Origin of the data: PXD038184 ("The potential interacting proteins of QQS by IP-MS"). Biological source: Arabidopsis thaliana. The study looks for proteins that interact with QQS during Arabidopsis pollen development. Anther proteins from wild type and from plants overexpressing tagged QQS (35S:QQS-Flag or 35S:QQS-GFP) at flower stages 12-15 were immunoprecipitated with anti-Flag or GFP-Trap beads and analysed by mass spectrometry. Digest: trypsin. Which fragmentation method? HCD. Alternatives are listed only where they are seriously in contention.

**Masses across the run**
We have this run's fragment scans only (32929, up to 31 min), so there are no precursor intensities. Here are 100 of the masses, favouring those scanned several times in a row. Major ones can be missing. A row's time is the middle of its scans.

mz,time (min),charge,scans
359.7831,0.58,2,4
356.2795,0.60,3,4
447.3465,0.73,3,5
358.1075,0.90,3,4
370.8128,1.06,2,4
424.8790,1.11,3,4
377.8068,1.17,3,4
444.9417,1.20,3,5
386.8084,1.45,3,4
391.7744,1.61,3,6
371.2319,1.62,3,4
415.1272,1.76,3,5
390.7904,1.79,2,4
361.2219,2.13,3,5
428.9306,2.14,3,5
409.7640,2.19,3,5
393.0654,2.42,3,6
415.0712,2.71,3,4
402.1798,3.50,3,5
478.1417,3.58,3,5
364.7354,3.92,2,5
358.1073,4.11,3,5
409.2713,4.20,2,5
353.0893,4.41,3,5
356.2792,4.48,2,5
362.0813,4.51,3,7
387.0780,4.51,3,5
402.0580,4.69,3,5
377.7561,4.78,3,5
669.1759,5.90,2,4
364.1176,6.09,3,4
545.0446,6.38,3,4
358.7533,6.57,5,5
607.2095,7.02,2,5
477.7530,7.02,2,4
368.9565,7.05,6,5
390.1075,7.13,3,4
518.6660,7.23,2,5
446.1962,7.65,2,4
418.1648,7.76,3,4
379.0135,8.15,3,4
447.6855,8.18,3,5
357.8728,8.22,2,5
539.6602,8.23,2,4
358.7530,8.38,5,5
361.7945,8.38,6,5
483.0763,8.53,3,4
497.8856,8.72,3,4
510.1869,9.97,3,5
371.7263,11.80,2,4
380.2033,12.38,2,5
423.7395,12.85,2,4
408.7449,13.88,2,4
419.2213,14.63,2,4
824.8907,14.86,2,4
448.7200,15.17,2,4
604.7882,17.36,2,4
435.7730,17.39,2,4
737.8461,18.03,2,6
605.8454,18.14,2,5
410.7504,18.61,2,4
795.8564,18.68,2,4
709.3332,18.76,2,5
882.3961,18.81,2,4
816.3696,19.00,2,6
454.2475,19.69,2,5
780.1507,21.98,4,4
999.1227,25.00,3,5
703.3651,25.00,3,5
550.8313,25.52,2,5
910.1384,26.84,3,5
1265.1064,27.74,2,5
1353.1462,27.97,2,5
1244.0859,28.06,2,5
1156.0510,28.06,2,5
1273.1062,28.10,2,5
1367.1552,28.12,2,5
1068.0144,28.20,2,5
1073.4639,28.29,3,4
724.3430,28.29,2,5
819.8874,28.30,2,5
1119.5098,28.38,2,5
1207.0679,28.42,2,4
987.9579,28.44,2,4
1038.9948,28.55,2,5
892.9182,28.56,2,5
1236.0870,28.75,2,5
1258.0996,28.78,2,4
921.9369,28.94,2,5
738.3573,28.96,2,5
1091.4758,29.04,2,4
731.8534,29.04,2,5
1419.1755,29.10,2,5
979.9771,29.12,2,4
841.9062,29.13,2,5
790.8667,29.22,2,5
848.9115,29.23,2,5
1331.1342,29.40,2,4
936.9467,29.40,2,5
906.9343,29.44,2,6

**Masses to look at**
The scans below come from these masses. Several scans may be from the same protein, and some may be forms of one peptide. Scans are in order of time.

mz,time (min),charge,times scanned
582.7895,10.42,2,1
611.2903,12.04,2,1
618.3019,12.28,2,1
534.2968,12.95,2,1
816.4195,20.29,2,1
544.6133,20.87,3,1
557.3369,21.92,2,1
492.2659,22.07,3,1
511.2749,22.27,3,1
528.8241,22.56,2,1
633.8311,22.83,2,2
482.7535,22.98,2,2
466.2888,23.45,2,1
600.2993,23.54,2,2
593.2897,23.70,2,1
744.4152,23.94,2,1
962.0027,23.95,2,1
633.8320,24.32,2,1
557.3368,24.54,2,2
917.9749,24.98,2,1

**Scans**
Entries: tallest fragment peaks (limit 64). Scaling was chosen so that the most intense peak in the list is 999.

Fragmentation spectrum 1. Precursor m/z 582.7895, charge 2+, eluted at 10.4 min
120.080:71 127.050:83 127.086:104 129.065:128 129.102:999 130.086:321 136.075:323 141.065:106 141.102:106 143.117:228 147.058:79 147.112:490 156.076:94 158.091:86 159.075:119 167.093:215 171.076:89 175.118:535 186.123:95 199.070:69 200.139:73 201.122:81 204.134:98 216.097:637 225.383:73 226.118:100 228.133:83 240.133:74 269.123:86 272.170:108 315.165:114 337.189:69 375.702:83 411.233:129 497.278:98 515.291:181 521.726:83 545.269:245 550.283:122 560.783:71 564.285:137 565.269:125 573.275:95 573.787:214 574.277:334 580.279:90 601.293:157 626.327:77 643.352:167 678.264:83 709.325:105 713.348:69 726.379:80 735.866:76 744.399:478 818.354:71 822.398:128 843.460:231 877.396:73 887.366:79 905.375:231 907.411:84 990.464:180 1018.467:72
Peptide: TRVEDGC[Carbamidomethyl]SIK
Probability correct: 0.75
Alternatives: anything else (0.25)
Interpreted peaks: 129.102 -> y1-H2O; 130.086 -> y1-NH3; 147.112 -> y1; 564.285 -> y5; 573.787 -> p-H2O^2; 574.277 -> p-NH3^2; 601.293 -> b5; 818.354 -> b7; 887.366 -> b8-H2O; 905.375 -> b8; 907.411 -> y8; 990.464 -> a9; 1018.467 -> b9

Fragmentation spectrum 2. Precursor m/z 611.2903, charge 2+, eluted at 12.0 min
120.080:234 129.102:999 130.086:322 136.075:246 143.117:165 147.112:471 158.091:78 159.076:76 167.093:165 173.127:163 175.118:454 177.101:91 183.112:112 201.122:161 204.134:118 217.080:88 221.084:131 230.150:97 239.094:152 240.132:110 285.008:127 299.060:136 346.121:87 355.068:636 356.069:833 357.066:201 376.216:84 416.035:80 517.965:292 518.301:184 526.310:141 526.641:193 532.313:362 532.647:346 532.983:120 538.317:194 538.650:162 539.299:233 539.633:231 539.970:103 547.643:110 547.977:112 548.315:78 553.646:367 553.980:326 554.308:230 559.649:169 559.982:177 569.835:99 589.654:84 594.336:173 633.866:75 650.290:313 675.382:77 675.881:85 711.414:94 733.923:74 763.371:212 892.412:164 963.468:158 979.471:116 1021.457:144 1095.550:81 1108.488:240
Peptide: ISEEIC[Carbamidomethyl]NSAAK
Probability correct: 0.99
Source protein: Plastidial pyruvate kinase 1, chloroplastic (PKP1, Q9LIK0)
Interpreted peaks: 129.102 -> y1-H2O; 130.086 -> y1-NH3; 147.112 -> y1; 173.127 -> a2; 183.112 -> b2-H2O; 201.122 -> b2; 376.216 -> y4; 650.290 -> y6; 763.371 -> y7; 892.412 -> y8; 1021.457 -> y9; 1108.488 -> y10

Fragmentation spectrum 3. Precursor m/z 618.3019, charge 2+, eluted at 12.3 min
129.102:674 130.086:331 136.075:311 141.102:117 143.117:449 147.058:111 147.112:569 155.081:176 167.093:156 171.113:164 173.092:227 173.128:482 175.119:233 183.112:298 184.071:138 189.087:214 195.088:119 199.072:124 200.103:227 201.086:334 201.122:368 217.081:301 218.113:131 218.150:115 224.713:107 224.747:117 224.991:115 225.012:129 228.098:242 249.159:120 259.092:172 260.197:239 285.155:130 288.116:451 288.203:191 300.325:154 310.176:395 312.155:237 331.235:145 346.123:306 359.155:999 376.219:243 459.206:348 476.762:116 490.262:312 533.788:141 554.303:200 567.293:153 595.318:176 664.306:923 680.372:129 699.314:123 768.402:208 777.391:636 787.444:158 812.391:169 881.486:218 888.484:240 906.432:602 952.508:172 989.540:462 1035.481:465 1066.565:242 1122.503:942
Against scan 2, the neutral mass is about 14.02 Da heavier. Recurring here: that scan's b2, y1 and y4. Shifted by that mass: scan 2's y6 to 664.306, y7 to 777.391, y8 to 906.432, y9 to 1035.481, y10 to 1122.503.
Peptide: ISEEIC[Propionamide]NSAAK
Probability correct: 0.90
Source protein: Plastidial pyruvate kinase 1, chloroplastic (PKP1, Q9LIK0)
Interpreted peaks: 129.102 -> y1-H2O; 130.086 -> y1-NH3; 147.112 -> y1; 173.128 -> a2; 183.112 -> b2-H2O; 201.122 -> b2; 218.150 -> y2; 312.155 -> b3-H2O; 346.123 -> int(SEE); 376.219 -> y4; 459.206 -> b4; 490.262 -> y5; 664.306 -> y6; 777.391 -> y7; 906.432 -> y8; 1035.481 -> y9; 1122.503 -> y10

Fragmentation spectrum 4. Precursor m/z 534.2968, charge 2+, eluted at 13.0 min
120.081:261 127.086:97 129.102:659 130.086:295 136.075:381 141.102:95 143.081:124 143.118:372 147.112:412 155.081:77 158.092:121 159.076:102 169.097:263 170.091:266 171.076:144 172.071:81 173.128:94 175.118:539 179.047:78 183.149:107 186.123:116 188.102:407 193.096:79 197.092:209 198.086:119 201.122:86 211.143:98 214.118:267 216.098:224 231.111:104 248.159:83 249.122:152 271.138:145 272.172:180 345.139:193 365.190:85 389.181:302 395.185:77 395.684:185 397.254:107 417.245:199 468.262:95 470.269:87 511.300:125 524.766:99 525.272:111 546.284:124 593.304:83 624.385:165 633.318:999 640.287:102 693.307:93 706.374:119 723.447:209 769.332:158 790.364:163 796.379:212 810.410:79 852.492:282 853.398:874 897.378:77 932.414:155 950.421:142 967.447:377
Peptide: [Carbamidomethyl]-SAEVINHLK
Probability correct: 0.70
Alternatives: anything else (0.30)
Source protein: Plastidial pyruvate kinase 1, chloroplastic (PKP1, Q9LIK0), if the peptide is right
Interpreted peaks: 129.102 -> y1-H2O; 130.086 -> y1-NH3; 147.112 -> y1; 188.102 -> a2; 198.086 -> b2-H2O; 216.098 -> b2; 345.139 -> b3; 397.254 -> y3; 511.300 -> y4; 624.385 -> y5; 723.447 -> y6; 852.492 -> y7

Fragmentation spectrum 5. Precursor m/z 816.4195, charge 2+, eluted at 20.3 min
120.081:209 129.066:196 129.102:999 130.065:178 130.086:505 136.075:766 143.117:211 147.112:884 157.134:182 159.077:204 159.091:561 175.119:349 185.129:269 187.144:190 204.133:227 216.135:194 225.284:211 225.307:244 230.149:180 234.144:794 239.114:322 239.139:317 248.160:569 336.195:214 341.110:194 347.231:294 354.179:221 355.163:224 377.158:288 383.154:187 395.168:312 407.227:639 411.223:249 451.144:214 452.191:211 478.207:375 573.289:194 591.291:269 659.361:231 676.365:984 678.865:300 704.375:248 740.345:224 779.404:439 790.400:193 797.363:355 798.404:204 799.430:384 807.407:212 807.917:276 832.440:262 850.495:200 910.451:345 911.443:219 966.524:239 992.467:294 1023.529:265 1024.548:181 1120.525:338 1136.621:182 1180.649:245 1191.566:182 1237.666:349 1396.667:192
Peptide: EQHTLIIYDD[Carbamidomethyl]LSK
Probability correct: 0.40
Alternatives: EQHTLIIYD[Carbamidomethyl]DLSK (0.35); anything else (0.25)
Too few site-determining ions to place the modification firmly.
Source protein: ATP synthase subunit alpha, chloroplastic (atpA, P56757), if the peptide is right
Interpreted peaks, assuming the first: 129.102 -> y1-H2O; 130.086 -> y1-NH3; 136.075 -> imm. Y; 147.112 -> y1; 216.135 -> y2-H2O; 234.144 -> y2; 347.231 -> y3; 377.158 -> b3-H2O; 395.168 -> b3; 451.144 -> int(YDD[Carbamidomethyl]); 478.207 -> b4-H2O; 591.291 -> b5-H2O; 678.865 -> y11-H2O^2; 704.375 -> b6-H2O; 797.363 -> y6; 807.407 -> p-H2O^2; 910.451 -> y7; 1023.529 -> y8; 1136.621 -> y9; 1237.666 -> y10

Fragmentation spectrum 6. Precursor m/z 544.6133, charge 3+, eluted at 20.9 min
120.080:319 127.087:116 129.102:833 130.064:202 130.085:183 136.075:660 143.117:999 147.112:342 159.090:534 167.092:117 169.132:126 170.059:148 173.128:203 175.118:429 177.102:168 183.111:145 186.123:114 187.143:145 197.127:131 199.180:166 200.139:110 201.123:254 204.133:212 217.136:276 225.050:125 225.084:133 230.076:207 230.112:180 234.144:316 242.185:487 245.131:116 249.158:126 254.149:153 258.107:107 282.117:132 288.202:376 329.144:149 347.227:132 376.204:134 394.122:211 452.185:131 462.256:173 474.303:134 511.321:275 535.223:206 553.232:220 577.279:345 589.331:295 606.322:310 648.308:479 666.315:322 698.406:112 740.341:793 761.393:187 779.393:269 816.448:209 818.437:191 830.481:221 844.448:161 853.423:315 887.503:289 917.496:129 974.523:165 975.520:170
Peptide: EQH[Carbamidomethyl]TLIIYDDLSK
Probability correct: 0.65
Alternatives: [Carbamidomethyl]-EQHTLIIYDDLSK (0.05); anything else (0.30)
Too few site-determining ions to place the modification firmly.
Source protein: ATP synthase subunit alpha, chloroplastic (atpA, P56757), if the peptide is right
Interpreted peaks, assuming the first: 129.102 -> y1-H2O; 130.085 -> y1-NH3; 136.075 -> imm. Y; 147.112 -> y1; 230.112 -> a2; 234.144 -> y2; 258.107 -> b2; 347.227 -> y3; 394.122 -> int(YDD); 452.185 -> b3; 462.256 -> y4; 535.223 -> b4-H2O; 553.232 -> b4; 577.279 -> y5; 648.308 -> b5-H2O; 666.315 -> b5; 740.341 -> y6; 761.393 -> b6-H2O; 779.393 -> b6; 853.423 -> y7

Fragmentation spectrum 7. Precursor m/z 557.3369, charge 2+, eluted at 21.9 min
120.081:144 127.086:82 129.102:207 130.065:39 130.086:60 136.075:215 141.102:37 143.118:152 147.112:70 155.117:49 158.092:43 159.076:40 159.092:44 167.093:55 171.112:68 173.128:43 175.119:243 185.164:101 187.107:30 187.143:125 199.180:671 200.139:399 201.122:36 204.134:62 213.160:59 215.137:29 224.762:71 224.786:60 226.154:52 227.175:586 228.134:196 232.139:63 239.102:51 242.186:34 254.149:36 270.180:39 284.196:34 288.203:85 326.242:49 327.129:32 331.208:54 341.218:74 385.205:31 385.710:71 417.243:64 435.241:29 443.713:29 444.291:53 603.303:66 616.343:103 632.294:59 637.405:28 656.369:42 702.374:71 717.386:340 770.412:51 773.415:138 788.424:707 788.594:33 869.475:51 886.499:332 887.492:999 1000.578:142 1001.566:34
Peptide: ILVATD[Carbamidomethyl]LVGR
Probability correct: 0.90
Source protein: DEAD-box ATP-dependent RNA helicase 56 (RH56, Q9LFN6) (or a close relative)
Interpreted peaks: 143.118 -> int(VA-CO); 158.092 -> y1-NH3; 171.112 -> int(VA); 175.119 -> y1; 185.164 -> int(LV-CO); 199.180 -> a2; 213.160 -> int(LV); 227.175 -> b2; 232.139 -> y2; 270.180 -> int(LVG); 284.196 -> int(LVA); 326.242 -> b3; 331.208 -> y3; 385.205 -> int(D[Carbamidomethyl]LV); 385.710 -> y7-H2O^2; 435.241 -> y8-H2O^2; 444.291 -> y4; 616.343 -> y5; 717.386 -> y6; 770.412 -> y7-H2O; 788.424 -> y7; 869.475 -> y8-H2O; 887.492 -> y8; 1000.578 -> y9

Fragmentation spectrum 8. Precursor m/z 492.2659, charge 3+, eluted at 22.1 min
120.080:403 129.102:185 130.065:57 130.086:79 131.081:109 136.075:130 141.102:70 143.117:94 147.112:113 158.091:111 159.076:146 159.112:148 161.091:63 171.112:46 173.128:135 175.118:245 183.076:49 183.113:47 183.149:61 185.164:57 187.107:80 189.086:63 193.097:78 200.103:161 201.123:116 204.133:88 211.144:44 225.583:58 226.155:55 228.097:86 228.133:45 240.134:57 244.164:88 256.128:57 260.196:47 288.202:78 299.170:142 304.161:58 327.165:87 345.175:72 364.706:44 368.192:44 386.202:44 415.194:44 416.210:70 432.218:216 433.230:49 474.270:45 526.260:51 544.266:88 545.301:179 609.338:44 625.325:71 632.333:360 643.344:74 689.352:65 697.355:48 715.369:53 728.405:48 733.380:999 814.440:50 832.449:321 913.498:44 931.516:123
Peptide: ASSVAQVVTSLQER
Probability correct: 0.99
Source protein: ATP synthase subunit alpha, chloroplastic (atpA, P56757)
Interpreted peaks: 131.081 -> a2; 143.117 -> int(VA-CO); 158.091 -> y1-NH3; 159.076 -> b2; 159.112 -> int(SV-CO); 161.091 -> int(TS-CO); 171.112 -> int(VA); 173.128 -> int(VT-CO); 175.118 -> y1; 183.113 -> int(VT-H2O); 187.107 -> int(SV); 189.086 -> int(TS); 200.103 -> int(AQ); 201.123 -> int(VT); 228.097 -> b3-H2O; 228.133 -> int(QV); 299.170 -> int(VAQ); 304.161 -> y2; 327.165 -> b4-H2O; 345.175 -> b4; 386.202 -> int(SVAQ); 415.194 -> y3-NH3; 416.210 -> b5; 432.218 -> y3; 526.260 -> b6-H2O; 544.266 -> b6; 545.301 -> y4; 625.325 -> b7-H2O; 632.333 -> y5; 643.344 -> b7; 715.369 -> y6-H2O; 733.380 -> y6; 814.440 -> y7-H2O; 832.449 -> y7; 913.498 -> y8-H2O; 931.516 -> y8

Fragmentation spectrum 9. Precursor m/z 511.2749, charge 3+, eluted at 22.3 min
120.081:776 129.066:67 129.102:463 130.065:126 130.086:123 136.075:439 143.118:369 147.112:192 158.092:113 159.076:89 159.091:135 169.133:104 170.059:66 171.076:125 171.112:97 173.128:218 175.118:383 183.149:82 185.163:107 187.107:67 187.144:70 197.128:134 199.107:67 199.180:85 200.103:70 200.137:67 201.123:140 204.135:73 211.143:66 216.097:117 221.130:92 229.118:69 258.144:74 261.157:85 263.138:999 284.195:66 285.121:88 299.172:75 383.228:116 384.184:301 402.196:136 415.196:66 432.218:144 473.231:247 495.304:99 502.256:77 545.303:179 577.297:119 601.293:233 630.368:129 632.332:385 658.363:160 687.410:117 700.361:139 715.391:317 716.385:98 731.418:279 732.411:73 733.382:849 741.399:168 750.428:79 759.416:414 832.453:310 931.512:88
Relative to scan 8, the neutral mass is about 57.03 Da heavier. The peaks in common include scan 8's y1, y3, y4, y5, y6, y7 and y8. Shifted by that mass: scan 8's b2 to 216.097, b4 to 402.196, b5 to 473.231, b6 to 601.293, b7 to 700.361.
Peptide: [Carbamidomethyl]-ASSVAQVVTSLQER
Probability correct: 0.85
Alternatives: anything else (0.15)
Source protein: ATP synthase subunit alpha, chloroplastic (atpA, P56757)
Interpreted peaks: 129.066 -> b1; 158.092 -> y1-NH3; 175.118 -> y1; 216.097 -> b2; 258.144 -> int(SVA); 285.121 -> b3-H2O; 299.172 -> int(VAQ); 384.184 -> b4-H2O; 402.196 -> b4; 415.196 -> y3-NH3; 432.218 -> y3; 473.231 -> b5; 545.303 -> y4; 601.293 -> b6; 632.332 -> y5; 700.361 -> b7; 733.382 -> y6; 832.453 -> y7; 931.512 -> y8

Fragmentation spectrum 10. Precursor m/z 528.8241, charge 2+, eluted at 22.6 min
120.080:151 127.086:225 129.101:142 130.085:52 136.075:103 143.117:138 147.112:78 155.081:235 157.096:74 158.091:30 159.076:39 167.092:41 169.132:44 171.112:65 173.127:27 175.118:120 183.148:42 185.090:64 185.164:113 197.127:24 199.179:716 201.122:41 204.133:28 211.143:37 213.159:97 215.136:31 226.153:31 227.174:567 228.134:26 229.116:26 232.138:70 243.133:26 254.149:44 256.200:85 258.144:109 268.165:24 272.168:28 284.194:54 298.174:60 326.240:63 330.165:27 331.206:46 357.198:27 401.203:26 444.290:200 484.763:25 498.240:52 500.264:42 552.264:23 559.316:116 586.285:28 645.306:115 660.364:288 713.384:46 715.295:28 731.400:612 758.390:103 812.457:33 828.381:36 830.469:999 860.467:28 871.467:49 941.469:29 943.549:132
Relative to scan 7, this peptide measures about 57.03 Da lighter. Recurring here: that scan's b2, b3, y1, y2, y3 and y4. Shifted by that mass: scan 7's y5 to 559.316, y6 to 660.364, y7 to 731.400, y8 to 830.469, y9 to 943.549.
Peptide: ILVATDLVGR
Probability correct: 0.99
Source protein: DEAD-box ATP-dependent RNA helicase 56 (RH56, Q9LFN6) (or a close relative)
Interpreted peaks: 129.101 -> int(VG-CO); 143.117 -> int(VA-CO); 157.096 -> int(VG); 158.091 -> y1-NH3; 171.112 -> int(VA); 175.118 -> y1; 185.164 -> int(LV-CO); 199.179 -> a2; 201.122 -> int(DL-CO); 213.159 -> int(LV); 227.174 -> b2; 229.116 -> int(DL); 232.138 -> y2; 284.194 -> int(LVA); 326.240 -> b3; 330.165 -> int(TDL); 331.206 -> y3; 357.198 -> y7-H2O^2; 401.203 -> int(ATDL); 444.290 -> y4; 559.316 -> y5; 660.364 -> y6; 713.384 -> y7-H2O; 731.400 -> y7; 812.457 -> y8-H2O; 830.469 -> y8; 943.549 -> y9

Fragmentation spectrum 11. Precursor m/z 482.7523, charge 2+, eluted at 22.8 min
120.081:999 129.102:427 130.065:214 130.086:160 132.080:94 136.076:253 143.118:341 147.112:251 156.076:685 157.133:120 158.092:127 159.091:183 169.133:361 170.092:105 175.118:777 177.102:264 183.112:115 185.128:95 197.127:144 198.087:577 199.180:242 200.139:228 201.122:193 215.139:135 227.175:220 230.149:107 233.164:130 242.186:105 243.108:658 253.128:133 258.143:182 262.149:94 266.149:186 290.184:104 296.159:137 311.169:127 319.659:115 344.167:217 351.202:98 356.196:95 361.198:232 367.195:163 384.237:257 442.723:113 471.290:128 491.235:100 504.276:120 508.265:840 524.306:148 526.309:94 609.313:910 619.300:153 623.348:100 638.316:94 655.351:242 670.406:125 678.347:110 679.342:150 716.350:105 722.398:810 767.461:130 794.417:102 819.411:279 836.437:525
Peptide: [Carbamidomethyl]-ANLTFWR
Probability correct: 0.90
Source protein: Plastidial pyruvate kinase 1, chloroplastic (PKP1, Q9LIK0)
Interpreted peaks: 120.081 -> imm. F; 158.092 -> y1-NH3; 159.091 -> imm. W; 175.118 -> y1; 197.127 -> int(LT-H2O); 215.139 -> int(LT); 243.108 -> b2; 344.167 -> y2-NH3; 356.196 -> b3; 361.198 -> y2; 491.235 -> y3-NH3; 508.265 -> y3; 609.313 -> y4; 722.398 -> y5; 819.411 -> y6-NH3; 836.437 -> y6

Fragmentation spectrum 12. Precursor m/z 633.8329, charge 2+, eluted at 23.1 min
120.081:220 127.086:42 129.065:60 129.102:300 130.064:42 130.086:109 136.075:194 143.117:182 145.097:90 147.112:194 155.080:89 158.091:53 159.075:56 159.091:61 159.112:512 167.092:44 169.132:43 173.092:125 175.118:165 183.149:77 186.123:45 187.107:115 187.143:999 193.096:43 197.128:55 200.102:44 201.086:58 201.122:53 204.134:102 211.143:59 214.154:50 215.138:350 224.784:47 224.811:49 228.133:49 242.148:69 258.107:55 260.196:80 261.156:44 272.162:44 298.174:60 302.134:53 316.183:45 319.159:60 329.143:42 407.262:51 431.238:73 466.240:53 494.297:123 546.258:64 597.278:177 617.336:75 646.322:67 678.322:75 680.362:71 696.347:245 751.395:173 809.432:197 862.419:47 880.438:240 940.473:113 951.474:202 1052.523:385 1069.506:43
Peptide: TLTAEAE[Carbamidomethyl]SFLK
Probability correct: 0.90
Source protein: ATP synthase subunit alpha, chloroplastic (atpA, P56757)
Interpreted peaks: 120.081 -> imm. F; 129.102 -> y1-H2O; 130.086 -> y1-NH3; 145.097 -> int(TA-CO); 147.112 -> y1; 155.080 -> int(TA-H2O); 173.092 -> int(TA); 187.143 -> a2; 197.128 -> b2-H2O; 201.086 -> int(AE); 215.138 -> b2; 258.107 -> int(AE[Carbamidomethyl]); 260.196 -> y2; 298.174 -> b3-H2O; 302.134 -> int(TAE); 316.183 -> b3; 407.262 -> y3; 494.297 -> y4; 680.362 -> y5; 751.395 -> y6; 862.419 -> y7-H2O; 880.438 -> y7; 951.474 -> y8; 1052.523 -> y9

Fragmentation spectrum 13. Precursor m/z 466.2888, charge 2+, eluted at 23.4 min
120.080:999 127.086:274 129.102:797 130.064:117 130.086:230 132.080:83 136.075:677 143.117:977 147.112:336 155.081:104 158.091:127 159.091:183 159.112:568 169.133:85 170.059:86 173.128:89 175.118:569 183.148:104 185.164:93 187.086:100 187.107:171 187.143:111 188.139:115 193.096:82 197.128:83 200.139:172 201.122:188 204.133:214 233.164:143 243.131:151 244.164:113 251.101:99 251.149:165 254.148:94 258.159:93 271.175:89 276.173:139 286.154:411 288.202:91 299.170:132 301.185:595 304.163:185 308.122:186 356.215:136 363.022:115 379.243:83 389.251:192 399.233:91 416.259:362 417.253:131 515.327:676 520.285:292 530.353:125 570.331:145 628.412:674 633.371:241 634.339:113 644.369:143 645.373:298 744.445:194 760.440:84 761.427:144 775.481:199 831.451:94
Peptide: [Formyl]-KFLVQLR
Probability correct: 0.80
Alternatives: anything else (0.20)
Source protein: ATP synthase subunit alpha, chloroplastic (atpA, P56757), if the peptide is right
Interpreted peaks: 120.080 -> imm. F; 129.102 -> a1; 158.091 -> y1-NH3; 175.118 -> y1; 271.175 -> y2-NH3; 276.173 -> a2; 286.154 -> b2-H2O; 288.202 -> y2; 304.163 -> b2; 389.251 -> a3; 399.233 -> b3-H2O; 416.259 -> y3; 515.327 -> y4; 628.412 -> y5; 644.369 -> b5; 775.481 -> y6

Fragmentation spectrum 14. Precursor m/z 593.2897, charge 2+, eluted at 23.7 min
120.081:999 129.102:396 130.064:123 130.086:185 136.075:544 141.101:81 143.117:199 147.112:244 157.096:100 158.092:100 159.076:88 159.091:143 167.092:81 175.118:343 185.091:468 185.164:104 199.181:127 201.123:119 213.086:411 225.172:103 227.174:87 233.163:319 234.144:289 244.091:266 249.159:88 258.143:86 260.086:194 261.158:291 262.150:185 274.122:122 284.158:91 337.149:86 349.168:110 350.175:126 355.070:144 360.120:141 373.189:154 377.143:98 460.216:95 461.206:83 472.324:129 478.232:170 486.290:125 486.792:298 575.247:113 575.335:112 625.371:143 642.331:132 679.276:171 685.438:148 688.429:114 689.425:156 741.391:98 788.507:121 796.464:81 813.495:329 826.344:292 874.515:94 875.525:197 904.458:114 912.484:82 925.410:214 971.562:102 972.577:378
Peptide: FLVFAC[Carbamidomethyl]ADSR
Probability correct: 0.98
Source protein: Beta carbonic anhydrase 3 (BCA3, Q9ZUC2)
Interpreted peaks: 120.081 -> imm. F; 158.092 -> y1-NH3; 175.118 -> y1; 233.163 -> a2; 261.158 -> b2; 262.150 -> y2; 679.276 -> y6; 826.344 -> y7; 925.410 -> y8

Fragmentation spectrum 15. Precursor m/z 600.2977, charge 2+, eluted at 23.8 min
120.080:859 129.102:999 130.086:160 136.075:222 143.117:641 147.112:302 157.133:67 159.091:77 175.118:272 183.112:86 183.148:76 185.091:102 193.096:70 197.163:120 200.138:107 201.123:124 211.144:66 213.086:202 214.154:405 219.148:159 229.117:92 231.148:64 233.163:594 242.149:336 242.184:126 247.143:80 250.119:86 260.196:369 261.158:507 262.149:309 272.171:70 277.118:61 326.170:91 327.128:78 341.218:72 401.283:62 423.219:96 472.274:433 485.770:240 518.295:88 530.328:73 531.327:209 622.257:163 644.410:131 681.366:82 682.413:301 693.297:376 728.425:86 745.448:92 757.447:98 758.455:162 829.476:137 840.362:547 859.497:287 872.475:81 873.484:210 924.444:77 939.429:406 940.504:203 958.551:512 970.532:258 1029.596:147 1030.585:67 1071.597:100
Against scan 14, this peptide measures about 14.02 Da heavier. Recurring here: scan 14's b2, y1 and y2. Moved by the same mass: that scan's y6 to 693.297, y7 to 840.362, y8 to 939.429.
Peptide: FLVFAC[Propionamide]ADSR
Probability correct: 0.70
Alternatives: anything else (0.30)
Source protein: Beta carbonic anhydrase 3 (BCA3, Q9ZUC2), if the peptide is right
Interpreted peaks: 120.080 -> imm. F; 175.118 -> y1; 233.163 -> a2; 261.158 -> b2; 262.149 -> y2; 622.257 -> y5; 693.297 -> y6; 840.362 -> y7; 939.429 -> y8

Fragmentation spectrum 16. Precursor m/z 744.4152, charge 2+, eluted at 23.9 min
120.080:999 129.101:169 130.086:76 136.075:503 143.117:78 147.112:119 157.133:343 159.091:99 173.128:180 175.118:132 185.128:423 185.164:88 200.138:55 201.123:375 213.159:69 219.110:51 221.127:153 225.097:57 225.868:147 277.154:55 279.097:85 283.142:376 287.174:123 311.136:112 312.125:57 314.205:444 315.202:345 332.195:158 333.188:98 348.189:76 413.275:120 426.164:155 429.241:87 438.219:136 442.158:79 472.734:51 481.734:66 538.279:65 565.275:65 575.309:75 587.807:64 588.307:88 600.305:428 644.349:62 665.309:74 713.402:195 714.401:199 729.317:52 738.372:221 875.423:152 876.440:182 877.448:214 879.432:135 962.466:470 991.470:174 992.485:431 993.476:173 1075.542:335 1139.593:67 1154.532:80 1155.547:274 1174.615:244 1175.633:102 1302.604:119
Peptide: SLIVLSHYLETGR
Probability correct: 0.99
Source protein: Eukaryotic translation initiation factor 3 subunit K (TIF3K1, Q9SZA3)
Interpreted peaks: 136.075 -> imm. Y; 173.128 -> a2; 175.118 -> y1; 201.123 -> b2; 314.205 -> b3; 333.188 -> y3; 413.275 -> b4; 438.219 -> y7^2; 472.734 -> y8-H2O^2; 481.734 -> y8^2; 538.279 -> y9^2; 575.309 -> y5; 587.807 -> y10^2; 588.307 -> y10^2 13C; 644.349 -> y11^2; 738.372 -> y6; 875.423 -> y7; 962.466 -> y8; 1075.542 -> y9; 1174.615 -> y10

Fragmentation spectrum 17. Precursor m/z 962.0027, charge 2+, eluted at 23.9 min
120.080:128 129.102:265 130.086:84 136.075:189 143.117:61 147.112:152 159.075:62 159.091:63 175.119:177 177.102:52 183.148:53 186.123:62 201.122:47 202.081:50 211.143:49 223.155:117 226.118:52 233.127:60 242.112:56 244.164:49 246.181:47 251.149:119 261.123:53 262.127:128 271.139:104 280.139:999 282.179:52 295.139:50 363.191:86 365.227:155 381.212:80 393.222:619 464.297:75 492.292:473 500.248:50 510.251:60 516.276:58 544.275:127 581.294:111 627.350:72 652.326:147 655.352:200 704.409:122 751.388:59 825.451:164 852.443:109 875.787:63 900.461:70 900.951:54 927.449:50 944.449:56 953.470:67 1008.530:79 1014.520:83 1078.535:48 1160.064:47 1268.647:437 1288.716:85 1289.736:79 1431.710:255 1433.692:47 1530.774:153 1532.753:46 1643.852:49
Peptide: AAHIVYPYGVTVAAFTDK
Probability correct: 0.99
Source protein: hypothetical protein (AT9943_LOCUS3315, A0A7G2E0K4)
Interpreted peaks: 120.080 -> imm. F; 129.102 -> y1-H2O; 130.086 -> y1-NH3; 136.075 -> imm. Y; 147.112 -> y1; 201.122 -> int(VT); 223.155 -> int(HI-CO); 233.127 -> int(YP-CO); 251.149 -> int(HI); 261.123 -> int(YP); 262.127 -> b3-H2O; 280.139 -> b3; 365.227 -> a4; 393.222 -> b4; 464.297 -> a5; 492.292 -> b5; 510.251 -> y4; 581.294 -> y5; 652.326 -> y6; 655.352 -> b6; 751.388 -> y7; 852.443 -> y8; 1008.530 -> y10; 1268.647 -> y12; 1431.710 -> y13; 1530.774 -> y14; 1643.852 -> y15

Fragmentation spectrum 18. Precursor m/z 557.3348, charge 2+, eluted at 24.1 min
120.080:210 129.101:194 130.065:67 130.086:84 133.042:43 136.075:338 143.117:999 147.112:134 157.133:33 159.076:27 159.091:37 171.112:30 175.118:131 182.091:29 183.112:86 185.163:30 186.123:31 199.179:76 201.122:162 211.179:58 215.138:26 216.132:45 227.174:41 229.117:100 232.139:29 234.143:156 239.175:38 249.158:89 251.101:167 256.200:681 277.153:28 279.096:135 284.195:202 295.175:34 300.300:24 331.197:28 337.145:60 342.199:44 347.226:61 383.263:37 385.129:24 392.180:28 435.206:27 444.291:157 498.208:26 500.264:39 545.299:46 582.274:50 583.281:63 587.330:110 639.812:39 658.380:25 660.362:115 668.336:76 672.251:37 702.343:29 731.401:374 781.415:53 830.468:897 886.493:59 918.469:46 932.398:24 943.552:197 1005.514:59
The same precursor as scan 7, but 2 min later. A modification may sit on another residue here, which would move the fragments between the two sites. Recurring here: scan 7's y1, y2 and y4.
Peptide: [Carbamidomethyl]-ILVATDLVGR
Probability correct: 0.85
Alternatives: anything else (0.15)
Source protein: DEAD-box ATP-dependent RNA helicase 56 (RH56, Q9LFN6) (or a close relative)
Interpreted peaks: 143.117 -> a1; 171.112 -> b1; 175.118 -> y1; 201.122 -> int(DL-CO); 229.117 -> int(DL); 232.139 -> y2; 256.200 -> a2; 284.195 -> b2; 383.263 -> b3; 444.291 -> y4; 660.362 -> y6; 731.401 -> y7; 830.468 -> y8; 943.552 -> y9

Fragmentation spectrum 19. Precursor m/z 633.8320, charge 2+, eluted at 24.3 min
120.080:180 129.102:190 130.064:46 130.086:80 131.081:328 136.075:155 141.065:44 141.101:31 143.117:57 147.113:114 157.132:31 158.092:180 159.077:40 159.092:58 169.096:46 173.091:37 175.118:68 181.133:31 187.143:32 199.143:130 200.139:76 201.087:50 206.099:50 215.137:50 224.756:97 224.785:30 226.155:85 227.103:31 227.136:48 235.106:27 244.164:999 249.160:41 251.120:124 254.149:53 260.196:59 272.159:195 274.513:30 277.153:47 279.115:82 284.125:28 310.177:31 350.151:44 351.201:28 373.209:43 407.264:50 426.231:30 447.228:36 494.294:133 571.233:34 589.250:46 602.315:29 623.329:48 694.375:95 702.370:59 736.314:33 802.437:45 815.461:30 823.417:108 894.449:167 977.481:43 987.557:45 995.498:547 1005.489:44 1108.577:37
Same precursor as scan 12. A modification may sit on another residue here, which would move the fragments between the two sites. The peaks in common include scan 12's y1, y2, y3 and y4.
Peptide: [Carbamidomethyl]-TLTAEAESFLK
Probability correct: 0.75
Alternatives: anything else (0.25)
Source protein: ATP synthase subunit alpha, chloroplastic (atpA, P56757), if the peptide is right
Interpreted peaks: 120.080 -> imm. F; 129.102 -> y1-H2O; 130.086 -> y1-NH3; 131.081 -> a1; 147.113 -> y1; 159.077 -> b1; 173.091 -> int(TA); 187.143 -> int(LT-CO); 201.087 -> int(AE); 215.137 -> int(LT); 235.106 -> int(SF); 244.164 -> a2; 254.149 -> b2-H2O; 260.196 -> y2; 272.159 -> b2; 373.209 -> b3; 407.264 -> y3; 426.231 -> b4-H2O; 494.294 -> y4; 623.329 -> y5; 694.375 -> y6; 823.417 -> y7; 894.449 -> y8; 977.481 -> y9-H2O; 995.498 -> y9; 1108.577 -> y10

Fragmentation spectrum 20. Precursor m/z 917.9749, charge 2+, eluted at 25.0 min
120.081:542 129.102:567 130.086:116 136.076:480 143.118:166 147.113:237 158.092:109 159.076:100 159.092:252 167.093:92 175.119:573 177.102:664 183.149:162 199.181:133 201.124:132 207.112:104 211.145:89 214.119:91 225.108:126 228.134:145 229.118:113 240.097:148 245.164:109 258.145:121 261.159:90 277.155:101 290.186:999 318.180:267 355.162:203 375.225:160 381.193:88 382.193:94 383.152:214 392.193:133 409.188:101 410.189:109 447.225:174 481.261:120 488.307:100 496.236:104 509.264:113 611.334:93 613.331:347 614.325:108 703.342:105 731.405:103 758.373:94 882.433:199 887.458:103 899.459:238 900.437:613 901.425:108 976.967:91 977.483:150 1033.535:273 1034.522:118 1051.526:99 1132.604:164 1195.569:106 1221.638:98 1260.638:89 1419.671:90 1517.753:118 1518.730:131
Peptide: [Carbamidomethyl]-FIEQQVTNSGWIVEK
Probability correct: 0.70
Alternatives: anything else (0.30)
Source protein: Eukaryotic translation initiation factor 3 subunit K (TIF3K1, Q9SZA3), if the peptide is right
Interpreted peaks: 120.081 -> imm. F; 129.102 -> y1-H2O; 130.086 -> y1-NH3; 147.113 -> y1; 159.092 -> imm. W; 177.102 -> a1; 258.145 -> y2-H2O; 290.186 -> a2; 318.180 -> b2; 375.225 -> y3; 447.225 -> b3; 488.307 -> y4; 703.342 -> b5; 731.405 -> y6; 1033.535 -> y9; 1132.604 -> y10; 1260.638 -> y11; 1517.753 -> y13

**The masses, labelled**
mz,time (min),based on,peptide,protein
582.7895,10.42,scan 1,TRVEDGC[Carbamidomethyl]SIK (uncertain),-
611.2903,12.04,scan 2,ISEEIC[Carbamidomethyl]NSAAK,PKP1
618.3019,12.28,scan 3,ISEEIC[Propionamide]NSAAK,PKP1
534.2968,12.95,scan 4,[Carbamidomethyl]-SAEVINHLK (uncertain),"PKP1, if the peptide is right"
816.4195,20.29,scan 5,EQHTLIIYDD[Carbamidomethyl]LSK (only a guess),"atpA, if the peptide is right"
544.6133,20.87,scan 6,EQH[Carbamidomethyl]TLIIYDDLSK (uncertain),"atpA, if the peptide is right"
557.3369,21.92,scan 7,ILVATD[Carbamidomethyl]LVGR,RH56 (or a close relative)
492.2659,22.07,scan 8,ASSVAQVVTSLQER,atpA
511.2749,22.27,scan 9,[Carbamidomethyl]-ASSVAQVVTSLQER,atpA
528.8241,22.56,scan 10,ILVATDLVGR,RH56 (or a close relative)
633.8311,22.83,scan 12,TLTAEAE[Carbamidomethyl]SFLK,atpA
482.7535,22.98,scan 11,[Carbamidomethyl]-ANLTFWR,PKP1
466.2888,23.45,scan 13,[Formyl]-KFLVQLR (uncertain),"atpA, if the peptide is right"
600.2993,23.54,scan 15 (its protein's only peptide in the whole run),FLVFAC[Propionamide]ADSR (uncertain),"BCA3, if the peptide is right (rests on one peptide)"
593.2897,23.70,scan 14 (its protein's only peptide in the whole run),FLVFAC[Carbamidomethyl]ADSR,BCA3 (rests on one peptide)
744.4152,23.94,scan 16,SLIVLSHYLETGR,TIF3K1
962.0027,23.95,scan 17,AAHIVYPYGVTVAAFTDK,hypothetical protein (A0A7G2E0K4)
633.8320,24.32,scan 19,[Carbamidomethyl]-TLTAEAESFLK (uncertain),"atpA, if the peptide is right"
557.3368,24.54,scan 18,[Carbamidomethyl]-ILVATDLVGR,RH56 (or a close relative)
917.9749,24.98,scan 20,[Carbamidomethyl]-FIEQQVTNSGWIVEK (uncertain),"TIF3K1, if the peptide is right"

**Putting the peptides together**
- Scans 2, 3 and 11: 2 peptides of Plastidial pyruvate kinase 1, chloroplastic (PKP1, Q9LIK0). These scans cover residues 272-278 and 485-495 of its 596 residues. Scan 4 may belong here too.
- Scans 8, 9 and 12: 2 peptides of ATP synthase subunit alpha, chloroplastic (atpA, P56757). These scans cover residues 203-216 and 481-491 of its 507 residues. Scans 5, 6, 13 and 19 may belong here too.